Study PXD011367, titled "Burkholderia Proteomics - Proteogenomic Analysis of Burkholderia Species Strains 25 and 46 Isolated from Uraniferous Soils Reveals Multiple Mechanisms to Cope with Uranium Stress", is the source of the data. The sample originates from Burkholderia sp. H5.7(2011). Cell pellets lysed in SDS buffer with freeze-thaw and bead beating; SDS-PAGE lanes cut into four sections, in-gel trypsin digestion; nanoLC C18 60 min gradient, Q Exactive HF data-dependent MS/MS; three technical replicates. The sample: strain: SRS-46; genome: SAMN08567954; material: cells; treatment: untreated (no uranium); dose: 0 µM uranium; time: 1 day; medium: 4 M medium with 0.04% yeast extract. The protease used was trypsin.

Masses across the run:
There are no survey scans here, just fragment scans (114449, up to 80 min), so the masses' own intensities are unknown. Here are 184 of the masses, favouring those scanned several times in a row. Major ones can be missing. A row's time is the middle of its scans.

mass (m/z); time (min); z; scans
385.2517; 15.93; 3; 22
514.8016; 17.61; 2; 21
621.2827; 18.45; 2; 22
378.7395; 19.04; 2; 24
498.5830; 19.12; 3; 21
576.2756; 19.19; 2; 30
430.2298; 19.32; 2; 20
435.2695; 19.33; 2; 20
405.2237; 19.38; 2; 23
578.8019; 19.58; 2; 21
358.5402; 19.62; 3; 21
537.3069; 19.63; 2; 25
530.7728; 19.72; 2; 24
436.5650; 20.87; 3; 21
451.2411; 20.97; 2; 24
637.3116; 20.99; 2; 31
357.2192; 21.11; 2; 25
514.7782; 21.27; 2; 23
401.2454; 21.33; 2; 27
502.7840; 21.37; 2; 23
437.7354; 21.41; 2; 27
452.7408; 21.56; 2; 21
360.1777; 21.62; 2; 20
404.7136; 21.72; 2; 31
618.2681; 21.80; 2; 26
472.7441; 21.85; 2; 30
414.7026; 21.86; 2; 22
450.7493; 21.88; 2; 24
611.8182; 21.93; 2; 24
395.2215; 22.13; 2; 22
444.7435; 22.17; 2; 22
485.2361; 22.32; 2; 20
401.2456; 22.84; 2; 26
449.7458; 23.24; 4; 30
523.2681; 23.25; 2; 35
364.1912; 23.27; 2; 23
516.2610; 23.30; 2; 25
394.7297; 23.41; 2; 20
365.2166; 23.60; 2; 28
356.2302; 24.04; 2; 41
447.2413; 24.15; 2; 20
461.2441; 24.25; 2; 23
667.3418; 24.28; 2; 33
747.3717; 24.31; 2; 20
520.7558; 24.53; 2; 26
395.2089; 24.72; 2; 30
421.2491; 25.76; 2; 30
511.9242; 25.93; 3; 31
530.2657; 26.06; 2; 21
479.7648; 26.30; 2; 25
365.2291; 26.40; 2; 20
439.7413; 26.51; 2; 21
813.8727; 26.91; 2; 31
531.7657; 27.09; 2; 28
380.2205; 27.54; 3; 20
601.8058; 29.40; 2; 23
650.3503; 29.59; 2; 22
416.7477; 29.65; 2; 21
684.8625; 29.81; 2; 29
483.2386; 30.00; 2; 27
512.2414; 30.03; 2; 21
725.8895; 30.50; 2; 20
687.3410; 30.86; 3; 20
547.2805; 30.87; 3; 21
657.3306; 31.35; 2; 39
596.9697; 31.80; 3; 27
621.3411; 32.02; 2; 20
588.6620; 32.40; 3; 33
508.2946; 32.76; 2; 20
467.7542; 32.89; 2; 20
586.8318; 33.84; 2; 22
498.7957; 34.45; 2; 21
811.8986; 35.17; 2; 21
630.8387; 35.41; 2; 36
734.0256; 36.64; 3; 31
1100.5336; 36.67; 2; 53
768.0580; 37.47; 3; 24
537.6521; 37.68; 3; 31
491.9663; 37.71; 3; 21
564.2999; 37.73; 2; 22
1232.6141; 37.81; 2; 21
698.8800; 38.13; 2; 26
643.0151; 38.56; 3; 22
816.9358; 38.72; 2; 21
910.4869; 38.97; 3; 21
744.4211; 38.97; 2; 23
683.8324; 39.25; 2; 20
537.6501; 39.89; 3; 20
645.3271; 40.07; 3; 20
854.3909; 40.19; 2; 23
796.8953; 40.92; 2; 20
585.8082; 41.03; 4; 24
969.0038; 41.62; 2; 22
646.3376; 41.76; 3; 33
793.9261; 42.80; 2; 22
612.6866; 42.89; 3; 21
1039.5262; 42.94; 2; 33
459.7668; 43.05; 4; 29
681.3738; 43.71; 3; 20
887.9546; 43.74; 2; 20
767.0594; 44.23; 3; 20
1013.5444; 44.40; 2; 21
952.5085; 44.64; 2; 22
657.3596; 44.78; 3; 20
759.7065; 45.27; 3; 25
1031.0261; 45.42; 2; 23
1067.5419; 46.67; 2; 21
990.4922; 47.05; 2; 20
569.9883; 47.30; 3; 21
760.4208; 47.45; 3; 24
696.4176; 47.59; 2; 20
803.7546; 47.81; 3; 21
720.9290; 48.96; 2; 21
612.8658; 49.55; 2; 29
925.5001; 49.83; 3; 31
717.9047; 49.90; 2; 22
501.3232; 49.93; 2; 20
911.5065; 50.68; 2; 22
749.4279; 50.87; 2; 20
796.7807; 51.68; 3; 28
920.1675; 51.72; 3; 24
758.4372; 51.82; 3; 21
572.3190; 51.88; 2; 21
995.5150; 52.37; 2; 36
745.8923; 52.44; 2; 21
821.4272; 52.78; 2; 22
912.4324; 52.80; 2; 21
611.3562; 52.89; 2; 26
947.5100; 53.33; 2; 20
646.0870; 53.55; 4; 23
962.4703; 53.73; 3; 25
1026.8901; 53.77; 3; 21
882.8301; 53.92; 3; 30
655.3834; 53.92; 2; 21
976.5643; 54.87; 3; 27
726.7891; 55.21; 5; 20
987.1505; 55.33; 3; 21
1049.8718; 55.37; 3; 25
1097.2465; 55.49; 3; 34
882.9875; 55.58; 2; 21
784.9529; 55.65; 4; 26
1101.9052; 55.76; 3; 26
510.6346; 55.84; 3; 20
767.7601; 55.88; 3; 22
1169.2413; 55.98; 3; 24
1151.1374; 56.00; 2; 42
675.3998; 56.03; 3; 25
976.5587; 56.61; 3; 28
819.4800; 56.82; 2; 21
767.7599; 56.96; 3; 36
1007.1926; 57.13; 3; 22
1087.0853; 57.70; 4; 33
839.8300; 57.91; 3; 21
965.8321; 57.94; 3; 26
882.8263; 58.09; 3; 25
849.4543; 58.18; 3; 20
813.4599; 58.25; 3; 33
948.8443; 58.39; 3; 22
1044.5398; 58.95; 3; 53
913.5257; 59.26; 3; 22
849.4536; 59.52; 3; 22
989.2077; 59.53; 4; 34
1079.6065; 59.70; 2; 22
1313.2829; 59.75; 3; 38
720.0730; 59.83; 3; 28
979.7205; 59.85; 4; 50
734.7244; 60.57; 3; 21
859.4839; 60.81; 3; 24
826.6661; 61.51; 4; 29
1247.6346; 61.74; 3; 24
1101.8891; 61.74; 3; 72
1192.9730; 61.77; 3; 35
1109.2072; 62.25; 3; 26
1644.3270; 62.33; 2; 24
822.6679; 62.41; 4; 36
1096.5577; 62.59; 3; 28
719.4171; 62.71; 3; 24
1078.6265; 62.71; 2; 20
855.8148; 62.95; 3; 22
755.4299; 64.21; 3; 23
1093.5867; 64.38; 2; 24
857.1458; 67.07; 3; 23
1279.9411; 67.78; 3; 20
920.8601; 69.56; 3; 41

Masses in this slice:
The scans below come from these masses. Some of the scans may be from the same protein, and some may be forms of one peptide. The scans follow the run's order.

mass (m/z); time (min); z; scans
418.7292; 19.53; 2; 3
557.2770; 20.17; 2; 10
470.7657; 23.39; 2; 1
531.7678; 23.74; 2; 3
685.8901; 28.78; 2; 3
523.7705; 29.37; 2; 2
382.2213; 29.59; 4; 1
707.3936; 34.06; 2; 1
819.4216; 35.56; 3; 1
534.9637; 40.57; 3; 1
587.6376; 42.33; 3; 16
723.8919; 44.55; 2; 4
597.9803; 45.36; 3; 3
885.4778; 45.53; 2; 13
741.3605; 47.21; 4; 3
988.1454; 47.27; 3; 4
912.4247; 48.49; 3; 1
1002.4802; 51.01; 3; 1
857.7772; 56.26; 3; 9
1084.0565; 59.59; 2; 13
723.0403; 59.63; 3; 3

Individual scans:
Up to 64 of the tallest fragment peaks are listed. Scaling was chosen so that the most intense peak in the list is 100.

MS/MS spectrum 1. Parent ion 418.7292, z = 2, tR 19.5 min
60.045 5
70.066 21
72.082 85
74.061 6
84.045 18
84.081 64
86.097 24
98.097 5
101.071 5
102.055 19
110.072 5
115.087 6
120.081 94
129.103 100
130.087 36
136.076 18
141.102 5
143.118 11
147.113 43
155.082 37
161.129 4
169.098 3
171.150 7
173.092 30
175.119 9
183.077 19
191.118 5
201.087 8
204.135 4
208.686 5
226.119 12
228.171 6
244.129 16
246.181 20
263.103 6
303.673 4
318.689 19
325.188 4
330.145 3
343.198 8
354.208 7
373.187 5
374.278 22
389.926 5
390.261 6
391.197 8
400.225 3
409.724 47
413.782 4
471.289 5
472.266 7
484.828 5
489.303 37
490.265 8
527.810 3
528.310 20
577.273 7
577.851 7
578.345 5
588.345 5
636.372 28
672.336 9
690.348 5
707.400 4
Putative peptide: EAFDKVK - very likely
Assignments:
ion	m/z
y1-H2O	129.10
imm F	120.08
imm V	72.08
imm K-NH3	84.08
p-H2O^2	409.72
y1	147.11
y4	489.30
y1-NH3	130.09
a2	173.09
y5	636.37
y3	374.28
y2	246.18
b2-H2O	183.08
a1	102.06
y5^2	318.69
imm E-H2O	84.05
int DK	244.13
b6-H2O	672.34
int FDKV	490.27
int DKV	343.20
b2	201.09
int FDK	391.20
y6^2	354.21
int FD	263.10
y2-H2O	228.17
y4-H2O	471.29
b6	690.35
b3-H2O	330.15

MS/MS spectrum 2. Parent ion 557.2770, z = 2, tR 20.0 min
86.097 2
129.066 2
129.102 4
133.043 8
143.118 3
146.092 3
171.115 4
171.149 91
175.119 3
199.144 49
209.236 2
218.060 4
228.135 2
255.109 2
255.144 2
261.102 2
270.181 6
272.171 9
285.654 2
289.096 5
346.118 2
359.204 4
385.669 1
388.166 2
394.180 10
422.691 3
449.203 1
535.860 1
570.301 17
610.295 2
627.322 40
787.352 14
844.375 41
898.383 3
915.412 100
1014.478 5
Putative peptide: VVAGC[+57.0215]GPNSPR - near certain
Assignments:
ion	m/z
y9	915.41
a2	171.15
b2	199.14
y8	844.38
y6	627.32
y5	570.30
y7	787.35
y7^2	394.18
y2	272.17
imm C(cam)	133.04
b3	270.18
int AGC[+57.0215]	289.10
y10	1014.48
int VA	171.12
y3	359.20
int GC[+57.0215]	218.06
y9-NH3	898.38
y1	175.12
int VA-CO	143.12
y8^2	422.69
y5^2	285.65
int AG	129.07
int VAG	228.14
y6-NH3	610.30
int AGC[+57.0215]G	346.12
int VAGC[+57.0215]	388.17
y2-NH3	255.14
y9-H2O^2	449.20
y7-NH3^2	385.67

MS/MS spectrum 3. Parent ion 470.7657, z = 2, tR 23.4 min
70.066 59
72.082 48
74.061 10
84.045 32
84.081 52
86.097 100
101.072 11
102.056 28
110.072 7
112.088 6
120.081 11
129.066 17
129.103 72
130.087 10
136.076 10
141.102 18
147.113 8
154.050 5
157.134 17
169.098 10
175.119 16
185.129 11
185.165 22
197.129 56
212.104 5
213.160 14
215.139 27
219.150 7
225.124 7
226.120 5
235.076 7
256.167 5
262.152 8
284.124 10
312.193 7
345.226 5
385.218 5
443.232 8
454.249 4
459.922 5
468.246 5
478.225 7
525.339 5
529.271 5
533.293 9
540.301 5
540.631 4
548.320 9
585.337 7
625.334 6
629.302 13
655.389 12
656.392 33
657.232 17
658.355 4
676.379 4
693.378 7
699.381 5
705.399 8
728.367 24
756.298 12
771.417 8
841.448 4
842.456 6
Putative peptide: VLVADNGPR - near certain
Assignments:
ion	m/z
imm L/I	86.10
imm P	70.07
imm V	72.08
y7	728.37
a2	185.17
y1	175.12
b2	213.16
y6	629.30
y4	443.23
imm R-NH3	112.09
y8	841.45

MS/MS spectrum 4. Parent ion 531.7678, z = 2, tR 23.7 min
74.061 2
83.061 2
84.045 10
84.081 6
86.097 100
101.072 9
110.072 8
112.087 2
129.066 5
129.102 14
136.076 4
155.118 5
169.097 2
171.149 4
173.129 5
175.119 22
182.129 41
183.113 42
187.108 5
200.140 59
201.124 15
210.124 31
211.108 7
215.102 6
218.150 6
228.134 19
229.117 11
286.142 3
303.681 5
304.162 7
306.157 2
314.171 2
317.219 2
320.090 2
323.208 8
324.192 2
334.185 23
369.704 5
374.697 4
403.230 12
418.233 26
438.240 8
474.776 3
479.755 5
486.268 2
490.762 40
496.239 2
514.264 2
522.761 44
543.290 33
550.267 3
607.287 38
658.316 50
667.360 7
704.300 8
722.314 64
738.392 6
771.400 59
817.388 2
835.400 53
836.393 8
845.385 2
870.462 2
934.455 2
Putative peptide: QVIDGM[+15.9949]VER - near certain
Assignments:
ion	m/z
imm L/I	86.10
y6	722.31
a2	200.14
y7-CH4SO	771.40
y7	835.40
y6-CH4SO	658.32
p-H2O^2	522.76
y5	607.29
y5-CH4SO	543.29
b2-H2O	210.12
y1	175.12
b2	228.13
int ID-CO	201.12
y3	403.23
int ID	229.12
imm E-H2O	84.05
a1	101.07
b4-H2O	438.24
b3-H2O	323.21
y6-H2O	704.30
b2-NH3	211.11
y2	304.16
int IDG	286.14
y4	550.27
b3-NH3	324.19
y4-CH4SO	486.27
b5-NH3	496.24
imm R-NH3	112.09
int DGM[+15.9949]	320.09
y7-H2O	817.39

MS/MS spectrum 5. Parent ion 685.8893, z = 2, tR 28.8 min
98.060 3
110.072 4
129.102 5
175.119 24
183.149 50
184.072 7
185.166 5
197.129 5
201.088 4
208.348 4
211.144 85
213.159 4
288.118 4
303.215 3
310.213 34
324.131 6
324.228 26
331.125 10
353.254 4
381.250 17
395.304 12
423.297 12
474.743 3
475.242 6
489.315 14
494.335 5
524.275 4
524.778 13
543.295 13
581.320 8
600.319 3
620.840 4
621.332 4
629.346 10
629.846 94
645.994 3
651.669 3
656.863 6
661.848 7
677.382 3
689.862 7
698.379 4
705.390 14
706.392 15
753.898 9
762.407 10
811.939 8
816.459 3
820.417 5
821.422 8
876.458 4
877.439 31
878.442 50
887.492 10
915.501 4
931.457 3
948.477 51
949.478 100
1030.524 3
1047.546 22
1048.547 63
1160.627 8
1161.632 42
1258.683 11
Putative peptide: IPLVAGDTDSVKR - near certain
Assignments:
ion	m/z
b2	211.14
y9	948.48
a2	183.15
int PLV	310.21
y8	877.44
b3	324.23
y1	175.12
y10	1047.55
int PLVA	381.25
y6	705.39
y4	489.32
b4	423.30
a4	395.30
y12^2	629.35
y11	1160.63
y7	820.42
b5	494.34
y10^2	524.28
y9-NH3	931.46
y2	303.22
y9^2	474.74
y10-NH3	1030.52

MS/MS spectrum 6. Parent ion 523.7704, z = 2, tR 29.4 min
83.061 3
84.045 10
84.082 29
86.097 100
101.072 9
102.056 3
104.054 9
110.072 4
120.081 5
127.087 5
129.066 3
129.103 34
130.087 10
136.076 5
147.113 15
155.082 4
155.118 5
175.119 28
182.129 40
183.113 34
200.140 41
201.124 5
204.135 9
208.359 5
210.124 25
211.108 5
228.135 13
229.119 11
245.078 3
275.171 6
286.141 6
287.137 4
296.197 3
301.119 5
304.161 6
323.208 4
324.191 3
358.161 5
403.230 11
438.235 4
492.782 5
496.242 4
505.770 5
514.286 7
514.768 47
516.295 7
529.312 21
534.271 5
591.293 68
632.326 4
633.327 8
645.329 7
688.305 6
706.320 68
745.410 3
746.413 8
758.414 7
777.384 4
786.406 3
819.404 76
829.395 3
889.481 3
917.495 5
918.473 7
Relative to scan 4, this peptide measures about 15.99 Da lighter. The peaks in common include scan 4's b2, y1, y2 and y3. Moved by the same mass: that scan's y4 to 534.27, y5 to 591.29, y6 to 706.32, y7 to 819.40.
Putative peptide: QVIDGMVER - near certain
Assignments:
ion	m/z
imm L/I	86.10
y7	819.40
y5	591.29
y6	706.32
p-H2O^2	514.77
a2	200.14
y1	175.12
b2-H2O	210.12
b2	228.14
y3	403.23
int ID	229.12
imm E-H2O	84.05
a1	101.07
imm M	104.05
y8	918.47
int IDG	286.14
y2	304.16
y6-H2O	688.31
int ID-CO	201.12
b2-NH3	211.11
y4	534.27
b3-H2O	323.21
b4-H2O	438.24
b5-NH3	496.24
y2-NH3	287.14
imm E	102.06
b3-NH3	324.19

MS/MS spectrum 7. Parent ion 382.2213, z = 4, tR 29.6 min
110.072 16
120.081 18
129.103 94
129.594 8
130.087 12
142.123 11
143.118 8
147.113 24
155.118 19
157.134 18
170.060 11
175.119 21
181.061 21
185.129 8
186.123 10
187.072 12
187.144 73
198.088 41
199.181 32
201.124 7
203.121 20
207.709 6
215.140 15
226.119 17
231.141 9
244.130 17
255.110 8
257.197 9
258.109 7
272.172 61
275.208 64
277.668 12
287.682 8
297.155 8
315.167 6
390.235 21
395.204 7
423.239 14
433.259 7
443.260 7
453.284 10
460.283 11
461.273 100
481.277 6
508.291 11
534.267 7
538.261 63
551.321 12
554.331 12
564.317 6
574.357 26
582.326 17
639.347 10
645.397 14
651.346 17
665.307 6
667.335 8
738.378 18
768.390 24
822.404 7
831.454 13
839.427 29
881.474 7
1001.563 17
Putative peptide: QGVTLAPD[+57.0215]LLKDAK - long shot; alternatively [+57.0215]-QGVTLAPDLLKDAK - long shot
Too few site-determining ions to place the modification firmly.
Assignments for the first candidate:
ion	m/z
y4	461.27
y1-H2O	129.10
b8	839.43
y5	574.36
y1	147.11
y1-NH3	130.09
y4^2	231.14
y5^2	287.68
y4-H2O	443.26
y2-NH3	201.12
b8-NH3	822.40
b5-H2O	481.28
y3-H2O	315.17

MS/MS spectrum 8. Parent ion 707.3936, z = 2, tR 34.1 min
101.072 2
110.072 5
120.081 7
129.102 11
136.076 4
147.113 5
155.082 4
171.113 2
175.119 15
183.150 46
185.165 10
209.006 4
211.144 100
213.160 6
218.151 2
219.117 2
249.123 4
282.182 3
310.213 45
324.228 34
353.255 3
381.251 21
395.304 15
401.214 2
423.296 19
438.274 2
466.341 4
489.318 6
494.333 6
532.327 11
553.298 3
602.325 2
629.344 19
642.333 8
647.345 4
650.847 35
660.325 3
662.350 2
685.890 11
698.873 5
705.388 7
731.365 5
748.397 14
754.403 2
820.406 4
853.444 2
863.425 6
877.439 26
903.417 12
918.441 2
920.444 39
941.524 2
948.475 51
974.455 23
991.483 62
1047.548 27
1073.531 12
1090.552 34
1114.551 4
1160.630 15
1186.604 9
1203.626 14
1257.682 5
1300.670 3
Against scan 5, this peptide measures about 43.01 Da heavier. Recurring here: that scan's b2, b3, b4, b5 and y1. Moved by the same mass: that scan's y4 to 532.33, y6 to 748.40, y7 to 863.43, y8 to 920.44, y9 to 991.48.
Putative peptide: IPLVAGDTDSVK[+43.0058]R - very likely
Assignments:
ion	m/z
b2	211.14
y9	991.48
a2	183.15
int PLV	310.21
y8	920.44
y12^2	650.85
y10	1090.55
b3	324.23
y9-NH3	974.46
int PLVA	381.25
b4	423.30
y5-H2O	629.34
y1	175.12
a4	395.30
y11	1203.63
y6	748.40
y8-NH3	903.42
y10-NH3	1073.53
y4	532.33
int LV-CO	185.17
y11-NH3	1186.60
y12-NH3^2	642.33
int LV	213.16
b5	494.33
y7	863.43
y6-NH3	731.37
p-NH3^2	698.87
y5	647.35
a5	466.34
int PLVAGD	553.30
int VA	171.11
y11^2	602.33
int PLVAG	438.27

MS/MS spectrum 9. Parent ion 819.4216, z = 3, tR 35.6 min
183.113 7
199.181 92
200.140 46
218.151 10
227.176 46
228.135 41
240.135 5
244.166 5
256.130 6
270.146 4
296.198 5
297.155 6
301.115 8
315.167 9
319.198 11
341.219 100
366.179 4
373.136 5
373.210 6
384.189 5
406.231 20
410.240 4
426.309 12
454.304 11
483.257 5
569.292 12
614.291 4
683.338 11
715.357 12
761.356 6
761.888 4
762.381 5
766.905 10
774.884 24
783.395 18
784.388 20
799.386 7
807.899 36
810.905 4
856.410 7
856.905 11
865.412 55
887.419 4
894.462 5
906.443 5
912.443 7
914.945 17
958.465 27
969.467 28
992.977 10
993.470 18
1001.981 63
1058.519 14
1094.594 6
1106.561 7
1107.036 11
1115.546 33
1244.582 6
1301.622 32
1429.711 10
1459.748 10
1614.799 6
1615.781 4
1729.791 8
Putative peptide: IINISSVN[+0.9840]GQKGQFGQTNYSTAK - near certain
Assignments:
ion	m/z
b3	341.22
a2	199.18
y19^2	1001.98
y16^2	865.41
b2	227.18
y2-H2O	200.14
int IN	228.14
y15^2	807.90
y21^2	1115.55
y12	1301.62
y9	969.47
y18^2	958.47
y4	406.23
y7	784.39
y19-NH3^2	993.47
y17^2	914.95
y20^2	1058.52
y13^2	715.36
y5	569.29
a4	426.31
y3	319.20
y21-NH3^2	1107.04
y16-NH3^2	856.91
b4	454.30
y6	683.34
y13	1429.71
y19-H2O^2	992.98
y2	218.15
int NIS	315.17
int N[+0.9840]GQ	301.12
y16-H2O^2	856.41
y15-NH3^2	799.39
y8	912.44
int NIS-H2O	297.16
y15	1614.80
y11	1244.58
y17-NH3^2	906.44
y11-NH3^2	614.29

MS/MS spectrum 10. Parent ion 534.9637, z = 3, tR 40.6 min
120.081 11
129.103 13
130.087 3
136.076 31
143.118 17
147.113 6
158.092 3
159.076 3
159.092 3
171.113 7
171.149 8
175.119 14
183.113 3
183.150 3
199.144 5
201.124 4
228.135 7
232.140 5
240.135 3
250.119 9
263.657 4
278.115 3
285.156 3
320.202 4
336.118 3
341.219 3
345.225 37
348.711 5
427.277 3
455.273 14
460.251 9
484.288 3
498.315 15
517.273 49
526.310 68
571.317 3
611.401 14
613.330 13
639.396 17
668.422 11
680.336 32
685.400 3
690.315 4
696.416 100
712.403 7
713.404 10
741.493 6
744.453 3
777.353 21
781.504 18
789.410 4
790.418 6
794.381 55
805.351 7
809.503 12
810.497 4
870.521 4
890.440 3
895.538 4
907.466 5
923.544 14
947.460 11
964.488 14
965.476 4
Putative peptide: RGGIAALGINYGDLGR - near certain
Assignments:
ion	m/z
b8	696.42
b6	526.31
y7	794.38
y5	517.27
y3	345.23
y6	680.34
imm Y	136.08
y7-NH3	777.35
a9	781.50
b7	639.40
int GI-CO	143.12
a6	498.32
y1	175.12
y9	964.49
b5	455.27
b10	923.54
a7	611.40
b9	809.50
a8	668.42
y9-NH3	947.46
int NY-CO	250.12
y4	460.25
int GI	171.11
int IN	228.14
y2	232.14
b8^2	348.71
y8	907.47
b7^2	320.20
b6^2	263.66
int NY	278.12
y8-NH3	890.44
y1-NH3	158.09
int GIN	285.16
int YGD	336.12
a5	427.28
Likely interfering peptide: RVEVEVVGTQEVQK/3 at m/z 533.96, with y1 147.11, b4 484.29, b5 613.33, b6 712.40, y7 789.41

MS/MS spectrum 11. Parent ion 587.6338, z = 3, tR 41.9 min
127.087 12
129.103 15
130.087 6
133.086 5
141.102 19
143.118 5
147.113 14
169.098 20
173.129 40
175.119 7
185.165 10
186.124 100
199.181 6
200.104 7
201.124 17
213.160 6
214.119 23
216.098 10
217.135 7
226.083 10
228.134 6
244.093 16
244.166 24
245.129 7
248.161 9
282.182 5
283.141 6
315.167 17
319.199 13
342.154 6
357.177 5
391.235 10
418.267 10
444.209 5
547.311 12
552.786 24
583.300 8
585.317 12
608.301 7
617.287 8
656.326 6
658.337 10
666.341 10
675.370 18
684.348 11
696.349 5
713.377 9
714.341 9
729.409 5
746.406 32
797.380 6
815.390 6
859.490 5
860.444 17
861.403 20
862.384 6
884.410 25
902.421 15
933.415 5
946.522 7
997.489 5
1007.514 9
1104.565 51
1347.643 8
Putative peptide: no peptide assigned

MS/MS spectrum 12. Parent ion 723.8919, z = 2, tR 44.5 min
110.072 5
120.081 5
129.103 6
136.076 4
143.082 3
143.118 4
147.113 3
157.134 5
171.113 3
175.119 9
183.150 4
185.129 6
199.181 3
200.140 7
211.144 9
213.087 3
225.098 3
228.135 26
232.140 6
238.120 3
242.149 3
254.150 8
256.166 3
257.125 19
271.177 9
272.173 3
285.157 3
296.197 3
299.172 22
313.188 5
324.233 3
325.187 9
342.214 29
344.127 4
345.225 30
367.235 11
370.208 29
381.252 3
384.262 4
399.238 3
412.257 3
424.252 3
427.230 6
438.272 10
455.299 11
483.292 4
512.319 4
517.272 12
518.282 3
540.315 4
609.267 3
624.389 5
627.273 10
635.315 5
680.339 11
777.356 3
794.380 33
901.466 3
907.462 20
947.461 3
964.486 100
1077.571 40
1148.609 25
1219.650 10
Against scan 10, this peptide measures about 156.10 Da lighter. Shared peaks include that scan's y1, y2, y3, y5, y6, y7, y8 and y9. Shifted by that mass: scan 10's b5 to 299.17 (b4 here), b6 to 370.21 (b5 here), b7 to 483.29 (b6 here), b8 to 540.32 (b7 here).
Putative peptide: GGIAALGINYGDLGR - near certain
Assignments:
ion	m/z
y9	964.49
y10	1077.57
y7	794.38
y3	345.23
a5	342.21
b5	370.21
b3	228.14
y11	1148.61
b4	299.17
y8	907.46
y5	517.27
a6	455.30
y6	680.34
y12	1219.65
y1	175.12
a4	271.18
a3	200.14
int IA	185.13
y2	232.14
int GIAA	313.19
int IA-CO	157.13
b7	540.32
a7	512.32
imm Y	136.08
b6	483.29
int GI-CO	143.12
int GIA	242.15
y9-NH3	947.46
int GIN	285.16
y7-NH3	777.36
int IAA	256.17
int AA	143.08
int GI	171.11

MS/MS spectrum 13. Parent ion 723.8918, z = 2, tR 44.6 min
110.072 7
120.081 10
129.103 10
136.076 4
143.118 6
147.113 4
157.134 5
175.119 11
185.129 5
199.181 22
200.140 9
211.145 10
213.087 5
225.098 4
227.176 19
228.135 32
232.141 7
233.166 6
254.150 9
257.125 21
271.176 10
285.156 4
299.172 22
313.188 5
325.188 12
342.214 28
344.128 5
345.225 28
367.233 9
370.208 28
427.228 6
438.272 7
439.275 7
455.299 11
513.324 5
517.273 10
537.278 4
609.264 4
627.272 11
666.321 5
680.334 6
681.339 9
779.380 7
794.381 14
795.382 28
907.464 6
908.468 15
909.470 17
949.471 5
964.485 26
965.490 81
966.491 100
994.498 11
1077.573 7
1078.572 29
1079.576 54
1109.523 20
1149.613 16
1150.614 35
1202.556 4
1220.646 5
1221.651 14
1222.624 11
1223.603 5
The same precursor as scan 12 and at about the same time. The peaks in common include that scan's y2, y3, y5, y6, y7, y8, y9 and y10.
Putative peptide: GGIAALGINYGDLGR - near certain
Assignments:
ion	m/z
b3	228.14
b5	370.21
y3	345.23
a5	342.21
y9	964.49
b4	299.17
y7	794.38
y1	175.12
a4	271.18
y5	517.27
a3	200.14
y2	232.14
y10	1077.57
y6	680.33
y8	907.46
int GIAA	313.19
imm Y	136.08
int GIN	285.16

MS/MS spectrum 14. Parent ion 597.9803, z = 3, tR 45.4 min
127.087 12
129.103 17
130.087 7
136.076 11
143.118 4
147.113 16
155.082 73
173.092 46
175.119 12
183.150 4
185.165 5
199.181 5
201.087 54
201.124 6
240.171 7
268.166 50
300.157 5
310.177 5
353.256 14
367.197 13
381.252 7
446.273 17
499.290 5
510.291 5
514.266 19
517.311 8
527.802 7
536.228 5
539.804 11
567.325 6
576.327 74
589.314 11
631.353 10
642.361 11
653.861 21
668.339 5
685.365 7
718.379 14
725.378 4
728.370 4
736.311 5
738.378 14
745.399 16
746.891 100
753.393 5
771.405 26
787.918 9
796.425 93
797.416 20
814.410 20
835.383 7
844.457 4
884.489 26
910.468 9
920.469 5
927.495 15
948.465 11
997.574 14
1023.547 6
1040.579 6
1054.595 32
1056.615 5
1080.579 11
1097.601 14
Putative peptide: AEVGEIDVLVNNAGITR with a sodium ion in place of a proton (+21.982 Da) (unlocalised) - very likely
Assignments:
ion	m/z
y14^2	746.89
y15^2	796.43
b2	201.09
a2	173.09
y12^2	653.86
y4	446.27
y7	745.40
y13^2	718.38
y14-NH3^2	738.38
y1	175.12
b9	948.47
y6	631.35
y15-NH3^2	787.92
y5	517.31
b8	835.38
b7	736.31
y10	1056.62
a9	920.47
b3	300.16
y8	844.46
y7-NH3	728.37

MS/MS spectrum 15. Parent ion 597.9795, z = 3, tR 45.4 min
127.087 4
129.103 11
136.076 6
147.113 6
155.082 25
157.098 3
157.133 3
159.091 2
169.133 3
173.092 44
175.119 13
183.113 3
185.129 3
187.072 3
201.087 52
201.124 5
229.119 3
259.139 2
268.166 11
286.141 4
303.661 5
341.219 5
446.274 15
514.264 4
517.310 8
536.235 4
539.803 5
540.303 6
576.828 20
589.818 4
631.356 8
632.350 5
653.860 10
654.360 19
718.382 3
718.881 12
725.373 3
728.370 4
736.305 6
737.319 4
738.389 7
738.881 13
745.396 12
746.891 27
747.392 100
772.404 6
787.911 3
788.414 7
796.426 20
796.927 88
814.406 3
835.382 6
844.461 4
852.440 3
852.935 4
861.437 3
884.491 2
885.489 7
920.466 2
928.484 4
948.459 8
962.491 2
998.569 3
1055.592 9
Same precursor as scan 14 and at about the same time. Recurring here: scan 14's y5, y6, y7, y8, y12^2, y13^2, y14^2 and y15^2.
Putative peptide: AEVGEIDVLVNNAGITR with a sodium ion in place of a proton (+21.982 Da); the site is not settled - very likely
Assignments:
ion	m/z
b2	201.09
a2	173.09
y14^2	746.89
y15^2	796.43
y4	446.27
y1	175.12
y7	745.40
y12^2	653.86
y5	517.31
y6	631.36
b9	948.46
b8	835.38
y7-NH3	728.37
y8	844.46
y16-NH3^2 isotope	852.94
int EVG	286.14
y16-NH3^2	852.44
y15-NH3^2	787.91
y13^2	718.38
a9	920.47
y2-NH3	259.14

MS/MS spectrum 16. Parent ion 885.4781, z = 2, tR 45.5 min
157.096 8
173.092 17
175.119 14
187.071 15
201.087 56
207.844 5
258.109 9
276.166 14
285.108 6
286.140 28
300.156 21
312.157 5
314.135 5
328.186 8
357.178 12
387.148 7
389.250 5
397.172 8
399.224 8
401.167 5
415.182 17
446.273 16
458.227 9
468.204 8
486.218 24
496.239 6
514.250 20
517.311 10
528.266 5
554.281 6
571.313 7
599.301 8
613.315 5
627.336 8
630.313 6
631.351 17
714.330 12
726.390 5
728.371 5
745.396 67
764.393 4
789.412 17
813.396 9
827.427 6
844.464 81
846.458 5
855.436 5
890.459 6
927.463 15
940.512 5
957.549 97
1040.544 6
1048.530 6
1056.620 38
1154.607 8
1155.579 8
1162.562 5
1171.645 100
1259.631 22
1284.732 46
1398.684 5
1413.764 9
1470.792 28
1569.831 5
Against scan 15, this peptide measures about 21.98 Da lighter. Recurring here: scan 15's b2, y1, y4, y5, y6, y7 and y8. Shifted by that mass: that scan's b8 to 813.40.
Putative peptide: AEVGEIDVLVNNAGITR - near certain
Assignments:
ion	m/z
y11	1171.65
y9	957.55
y8	844.46
y7	745.40
b2	201.09
y12	1284.73
y10	1056.62
y14	1470.79
int EVG	286.14
b5	486.22
b3	300.16
y6	631.35
int EVGE	415.18
a2	173.09
y4	446.27
int GE	187.07
y2	276.17
y1	175.12
b7	714.33
b4	357.18
y5	517.31
y13	1413.76
b8	813.40
a5	458.23
int IDV	328.19
int VGEI	399.22
b5-H2O	468.20
int VG	157.10
y11-NH3	1154.61
b6	599.30
a6	571.31
y9-NH3	940.51
y3	389.25
y7-NH3	728.37

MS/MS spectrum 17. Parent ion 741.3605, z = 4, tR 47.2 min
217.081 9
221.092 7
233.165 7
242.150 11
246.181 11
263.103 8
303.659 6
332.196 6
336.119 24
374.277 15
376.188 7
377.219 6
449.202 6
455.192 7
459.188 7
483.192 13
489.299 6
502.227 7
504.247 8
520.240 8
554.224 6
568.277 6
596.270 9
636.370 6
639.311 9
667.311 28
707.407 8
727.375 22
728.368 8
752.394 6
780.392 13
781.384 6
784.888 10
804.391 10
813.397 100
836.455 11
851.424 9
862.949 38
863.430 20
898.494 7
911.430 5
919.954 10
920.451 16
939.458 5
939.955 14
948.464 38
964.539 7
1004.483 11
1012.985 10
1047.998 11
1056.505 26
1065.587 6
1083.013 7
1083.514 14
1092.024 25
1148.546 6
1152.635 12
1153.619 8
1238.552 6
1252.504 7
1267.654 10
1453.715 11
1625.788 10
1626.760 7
Compared with scan 1, the neutral mass is about 2125.97 Da heavier. Recurring here: that scan's y2, y3, y4 and y5.
Putative peptide: ALGYDFIASEGNVGDWDSTKEAFDKVK - near certain
Assignments:
ion	m/z
y14^2	813.40
y17^2	948.46
b6	667.31
y19^2	1056.51
y20^2	1092.02
int GYD	336.12
y12^2	727.38
b9-H2O	920.45
y3	374.28
y17-NH3^2	939.96
y20-NH3^2	1083.51
int GYDF	483.19
b7	780.39
y10	1152.64
y18-NH3^2	1004.48
y2	246.18
y7	836.46
y19-NH3^2	1048.00
y12	1453.72
b3	242.15
y14-H2O^2	804.39
y16^2	919.95
y14	1625.79
y18^2	1012.99
y11	1267.65
y13^2	784.89
b8	851.42
int SE	217.08
a6	639.31
y6	707.41
b5	520.24
int DF	263.10
y8	964.54
int GY	221.09
b5-H2O	502.23
int DFI	376.19
y20-H2O^2	1083.01
b12	1238.55
a7	752.39
y4	489.30
y21^2	1148.55
y9	1065.59
int LGYD	449.20
y5	636.37
int FIA	332.20
b26^3	939.46
y16-NH3^2	911.43

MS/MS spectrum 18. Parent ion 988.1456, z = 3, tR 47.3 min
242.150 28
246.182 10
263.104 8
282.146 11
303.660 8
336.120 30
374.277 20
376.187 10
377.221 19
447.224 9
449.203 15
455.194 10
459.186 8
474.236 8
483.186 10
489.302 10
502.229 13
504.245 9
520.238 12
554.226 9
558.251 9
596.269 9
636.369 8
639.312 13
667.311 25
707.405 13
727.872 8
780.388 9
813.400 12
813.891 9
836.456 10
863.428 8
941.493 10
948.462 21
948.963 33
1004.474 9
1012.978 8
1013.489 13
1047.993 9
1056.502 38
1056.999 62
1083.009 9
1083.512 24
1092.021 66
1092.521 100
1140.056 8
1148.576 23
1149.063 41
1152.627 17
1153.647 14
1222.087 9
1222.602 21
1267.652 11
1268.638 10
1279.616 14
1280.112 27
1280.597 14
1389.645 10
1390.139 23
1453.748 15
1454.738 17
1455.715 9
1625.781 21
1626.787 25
The same neutral mass as scan 17, at another charge and at about the same time. The peaks in common include scan 17's y10, y11, y14, y14^2, y17^2, y18^2, y19^2 and y20^2.
Putative peptide: ALGYDFIASEGNVGDWDSTKEAFDKVK - near certain
Assignments:
ion	m/z
y20^2 isotope	1092.52
y20^2	1092.02
y19^2 isotope	1057.00
y19^2	1056.50
y17^2 isotope	948.96
int GYD	336.12
b3	242.15
y23^2 isotope	1280.11
y14 isotope	1626.79
b6	667.31
y20-NH3^2	1083.51
y21^2	1148.58
y25^2 isotope	1390.14
y14	1625.78
y17^2	948.46
y3	374.28
y10	1152.63
y12	1453.75
int LGYD	449.20
y23^2	1279.62
y6	707.41
a6	639.31
b5-H2O	502.23
b5	520.24
y14^2	813.40
y11	1267.65
y7	836.46
int DFI	376.19
y4	489.30
y2	246.18
int GYDF	483.19
y25^2	1389.65
int DFIA	447.22
y19-NH3^2	1047.99
y18-NH3^2	1004.47
b7	780.39
y22^2	1222.09
y20-H2O^2	1083.01
y21-NH3^2	1140.06
y5	636.37
y18^2	1012.98
int DF	263.10

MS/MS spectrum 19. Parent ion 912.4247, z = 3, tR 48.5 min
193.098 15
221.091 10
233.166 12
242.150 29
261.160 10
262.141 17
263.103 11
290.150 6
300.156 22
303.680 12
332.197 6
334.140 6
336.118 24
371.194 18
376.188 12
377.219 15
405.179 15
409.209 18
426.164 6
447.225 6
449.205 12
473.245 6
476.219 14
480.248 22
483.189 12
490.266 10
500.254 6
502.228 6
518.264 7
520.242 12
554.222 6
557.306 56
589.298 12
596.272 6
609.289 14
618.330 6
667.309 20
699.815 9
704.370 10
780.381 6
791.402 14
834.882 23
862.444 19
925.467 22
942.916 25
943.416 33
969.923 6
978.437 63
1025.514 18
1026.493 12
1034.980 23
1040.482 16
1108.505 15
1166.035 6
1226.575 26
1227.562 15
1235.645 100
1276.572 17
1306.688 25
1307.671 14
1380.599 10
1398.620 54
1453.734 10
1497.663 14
Against scan 17, the neutral mass is about 227.16 Da lighter. The peaks in common include that scan's b3, b5 and b6. Moved by the same mass: that scan's y4 to 262.14 (y2 here), y5 to 409.21 (y3 here), y6 to 480.25 (y4 here), y7 to 609.29 (y5 here), y10 to 925.47 (y8 here).
Putative peptide: ALGYDFIASEGNVGDWDSTKEAFDK - near certain
Assignments:
ion	m/z
y18^2	978.44
y12	1398.62
y17^2 isotope	943.42
b3	242.15
y10	1226.58
y17^2	942.92
int GYD	336.12
y19^2	1034.98
y15^2	834.88
y8	925.47
y4	480.25
b6	667.31
y3	409.21
y2	262.14
y9	1040.48
y20^2	1108.51
int GY-CO	193.10
y5	609.29
b5	520.24
int DFI	376.19
int FI-CO	233.17
int LGYD	449.21
int GYDF	483.19
int DF	263.10
int FI	261.16
y12-H2O	1380.60
int GY	221.09
y12^2	699.82
b5-H2O	502.23
int YDF	426.16
y18-NH3^2	969.92
int DFIA	447.23
y21^2	1166.04
int AFD	334.14
int FIA	332.20

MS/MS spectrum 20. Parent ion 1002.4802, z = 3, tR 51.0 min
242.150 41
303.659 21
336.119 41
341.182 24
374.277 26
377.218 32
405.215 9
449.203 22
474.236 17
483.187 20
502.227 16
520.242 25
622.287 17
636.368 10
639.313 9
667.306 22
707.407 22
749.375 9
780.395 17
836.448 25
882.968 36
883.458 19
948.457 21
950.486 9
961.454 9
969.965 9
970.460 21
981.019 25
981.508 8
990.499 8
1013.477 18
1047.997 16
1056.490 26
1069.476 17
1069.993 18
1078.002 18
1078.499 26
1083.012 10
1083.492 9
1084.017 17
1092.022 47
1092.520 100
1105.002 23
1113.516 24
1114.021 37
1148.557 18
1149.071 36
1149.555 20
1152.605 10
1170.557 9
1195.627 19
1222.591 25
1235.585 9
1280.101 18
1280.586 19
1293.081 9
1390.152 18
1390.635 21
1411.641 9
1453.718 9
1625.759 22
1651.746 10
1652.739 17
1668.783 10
Against scan 18, this peptide measures about 43.00 Da heavier. Shared peaks include scan 18's b3, b5, b6, b7, y3, y5, y6 and y7. Shifted by that mass, divided by the ion's charge: scan 18's y10 to 1195.63, y14 to 1668.78, y17^2 to 969.97, y19^2 to 1078.00, y20^2 to 1113.52.
Putative peptide: ALGYDFIASEGNVGDWDSTK[+43.0058]EAFDKVK - very likely
Assignments:
ion	m/z
b3	242.15
int GYD	336.12
y20^2 isotope	1114.02
a4	377.22
y3	374.28
y19^2 isotope	1078.50
y7	836.45
b5	520.24
y20^2	1113.52
y20-NH3^2	1105.00
b6	667.31
y6	707.41
int LGYD	449.20
y17^2 isotope	970.46
int GYDF	483.19
y10	1195.63
y19^2	1078.00
y14-NH3 isotope	1652.74
y19-NH3^2	1069.48
b7	780.40
b5-H2O	502.23
y5	636.37
y14-NH3	1651.75
y14	1668.78
b4	405.22
y17^2	969.97
y17-NH3^2	961.45
a6	639.31

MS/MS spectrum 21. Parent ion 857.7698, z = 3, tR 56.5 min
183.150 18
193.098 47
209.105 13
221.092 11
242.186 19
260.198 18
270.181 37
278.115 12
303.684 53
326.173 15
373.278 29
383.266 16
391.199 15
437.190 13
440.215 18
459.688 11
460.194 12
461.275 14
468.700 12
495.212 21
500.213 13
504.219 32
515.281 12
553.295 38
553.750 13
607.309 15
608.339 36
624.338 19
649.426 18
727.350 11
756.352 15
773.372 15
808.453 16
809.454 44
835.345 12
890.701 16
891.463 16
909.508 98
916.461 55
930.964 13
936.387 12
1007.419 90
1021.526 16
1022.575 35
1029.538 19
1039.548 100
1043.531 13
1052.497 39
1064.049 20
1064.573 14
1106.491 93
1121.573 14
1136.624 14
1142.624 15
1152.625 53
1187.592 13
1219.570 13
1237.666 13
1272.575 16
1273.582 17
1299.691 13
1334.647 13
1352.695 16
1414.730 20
Putative peptide: M[+15.9949]TREDWTAVIDTNLTSLFNVTK - near certain
Assignments:
ion	m/z
y8	909.51
b9	1106.49
b8	1007.42
y15-H2O^2	809.45
y5	608.34
y9	1022.58
b8^2	504.22
b8-H2O^2	495.21
y12	1352.70
y7	808.45
y10	1136.62
y4	461.28
b10	1219.57
b9^2	553.75
y11	1237.67
b7^2	468.70
b7	936.39
b7-H2O^2 isotope	460.19
b6	835.35
a2	221.09
b7-H2O^2	459.69
Likely interfering peptide: GYPIDNLAQNADFLETC[+57.0215]YLLLK/3 at m/z 857.77, with y2 260.20, y3 373.28, y5 649.43, y8 1039.55, y9 1152.63, b12 1272.58, y10 1299.69, y11 1414.73

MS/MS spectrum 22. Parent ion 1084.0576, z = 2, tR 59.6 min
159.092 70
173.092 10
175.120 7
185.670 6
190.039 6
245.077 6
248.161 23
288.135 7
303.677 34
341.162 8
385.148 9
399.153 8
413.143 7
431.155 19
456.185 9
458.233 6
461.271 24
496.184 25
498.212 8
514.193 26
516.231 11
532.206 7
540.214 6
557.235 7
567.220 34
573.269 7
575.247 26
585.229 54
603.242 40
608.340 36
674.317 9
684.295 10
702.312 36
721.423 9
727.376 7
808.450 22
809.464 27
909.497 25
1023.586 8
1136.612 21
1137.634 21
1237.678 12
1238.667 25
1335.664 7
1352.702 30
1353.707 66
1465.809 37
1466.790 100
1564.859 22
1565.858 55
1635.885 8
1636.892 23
Against scan 21, this peptide measures about 404.19 Da lighter. The peaks in common include that scan's y4, y5, y7, y8, y10, y11 and y12. Moved by the same mass: that scan's b6 to 431.16 (b3 here), b7 to 532.21 (b4 here), b8 to 603.24 (b5 here), b9 to 702.31 (b6 here).
Putative peptide: EDWTAVIDTNLTSLFNVTK - near certain
Assignments:
ion	m/z
imm W	159.09
b5-H2O	585.23
b5	603.24
y13	1465.81
y5	608.34
b6	702.31
y12	1352.70
a5	575.25
b4-H2O	514.19
y8	909.50
y4	461.27
y2	248.16
y7	808.45
y14	1564.86
y10	1136.61
b3	431.16
y11	1237.68
b6-H2O	684.30
int TA	173.09
y6	721.42
a6	674.32
y15	1635.89
int WT	288.14
b3-H2O	413.14
y12-NH3	1335.66
b4	532.21
b2	245.08

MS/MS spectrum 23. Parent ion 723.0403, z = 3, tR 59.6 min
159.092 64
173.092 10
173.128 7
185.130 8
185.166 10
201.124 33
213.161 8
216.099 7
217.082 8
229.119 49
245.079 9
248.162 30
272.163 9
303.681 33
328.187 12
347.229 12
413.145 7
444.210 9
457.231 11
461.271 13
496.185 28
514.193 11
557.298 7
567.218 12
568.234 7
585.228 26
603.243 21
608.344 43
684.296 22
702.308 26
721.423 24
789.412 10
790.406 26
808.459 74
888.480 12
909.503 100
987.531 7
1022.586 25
Same neutral mass as scan 22, at another charge and at about the same time. The peaks in common include scan 22's b5, b6, y2, y4, y5, y6, y7 and y8.
Putative peptide: EDWTAVIDTNLTSLFNVTK - near certain
Assignments:
ion	m/z
y8	909.50
y7	808.46
imm W	159.09
int ID	229.12
y5	608.34
int SL	201.12
y2	248.16
b6	702.31
b5-H2O	585.23
y9	1022.59
y6	721.42
b6-H2O	684.30
b5	603.24
y4	461.27
int VID	328.19
y3	347.23
b4-H2O	514.19
int TA	173.09
int VI-CO	185.17
b2	245.08
int IDTN	444.21
int TAV	272.16
a2	217.08
int VI	213.16
int TN	216.10
int SL-CO	173.13
b3-H2O	413.15

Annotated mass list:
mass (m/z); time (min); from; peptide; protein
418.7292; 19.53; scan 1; EAFDKVK; 3-ketoacyl-ACP reductase (A0A2S8I2H5)
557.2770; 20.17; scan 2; VVAGC[+57.0215]GPNSPR; 3-ketoacyl-ACP reductase (A0A2S8I2H5)
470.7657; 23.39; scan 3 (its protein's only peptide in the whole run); VLVADNGPR; BceP (A0AAX2RZA1) (rests on one peptide)
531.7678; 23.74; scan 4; QVIDGM[+15.9949]VER; 3-ketoacyl-ACP reductase (A0A2S8I2H5)
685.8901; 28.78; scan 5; IPLVAGDTDSVKR; ABC transporter substrate-binding protein (A0A2S8I2W0)
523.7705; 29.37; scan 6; QVIDGMVER; 3-ketoacyl-ACP reductase (A0A2S8I2H5)
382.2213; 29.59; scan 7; QGVTLAPD[+57.0215]LLKDAK (only a guess); ABC transporter substrate-binding protein (A0A2S8I2W0), if the peptide is right
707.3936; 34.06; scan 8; IPLVAGDTDSVK[+43.0058]R; ABC transporter substrate-binding protein (A0A2S8I2W0)
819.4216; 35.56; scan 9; IINISSVN[+0.9840]GQKGQFGQTNYSTAK; 3-ketoacyl-ACP reductase (A0A2S8I2H5)
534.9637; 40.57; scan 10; RGGIAALGINYGDLGR; ABC transporter substrate-binding protein (A0A2S8I2W0)
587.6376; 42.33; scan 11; not assigned; -
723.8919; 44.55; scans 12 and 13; GGIAALGINYGDLGR; ABC transporter substrate-binding protein (A0A2S8I2W0)
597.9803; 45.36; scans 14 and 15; AEVGEIDVLVNNAGITR, carrying a sodium ion in place of a proton (+21.982 Da) at an undetermined site; 3-ketoacyl-ACP reductase (A0A2S8I2H5)
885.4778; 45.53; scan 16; AEVGEIDVLVNNAGITR; 3-ketoacyl-ACP reductase (A0A2S8I2H5)
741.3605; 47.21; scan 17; ALGYDFIASEGNVGDWDSTKEAFDKVK; 3-ketoacyl-ACP reductase (A0A2S8I2H5)
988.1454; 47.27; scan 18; ALGYDFIASEGNVGDWDSTKEAFDKVK; 3-ketoacyl-ACP reductase (A0A2S8I2H5)
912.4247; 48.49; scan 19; ALGYDFIASEGNVGDWDSTKEAFDK; 3-ketoacyl-ACP reductase (A0A2S8I2H5)
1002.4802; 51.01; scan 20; ALGYDFIASEGNVGDWDSTK[+43.0058]EAFDKVK; 3-ketoacyl-ACP reductase (A0A2S8I2H5)
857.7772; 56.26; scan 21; M[+15.9949]TREDWTAVIDTNLTSLFNVTK; a variant or close relative of 3-ketoacyl-ACP reductase (A0A2S8I2H5)
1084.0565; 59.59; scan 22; EDWTAVIDTNLTSLFNVTK; 3-ketoacyl-ACP reductase (A0A2S8I2H5)
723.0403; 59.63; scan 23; EDWTAVIDTNLTSLFNVTK; 3-ketoacyl-ACP reductase (A0A2S8I2H5)

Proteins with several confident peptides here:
- Scans 1, 2, 4, 6, 9, 14, 15, 16, 17, 18, 19, 20, 21, 22 and 23: 9 peptides of 3-ketoacyl-ACP reductase (C5615_35465, A0A2S8I2H5, Burkholderia cepacia) or of its close relatives.
- Scans 5, 8, 10, 12 and 13: 3 peptides of ABC transporter substrate-binding protein (C5615_35450, A0A2S8I2W0, Burkholderia cepacia). These scans cover residues 239-266 of its 321 residues. Scan 7 may belong here too.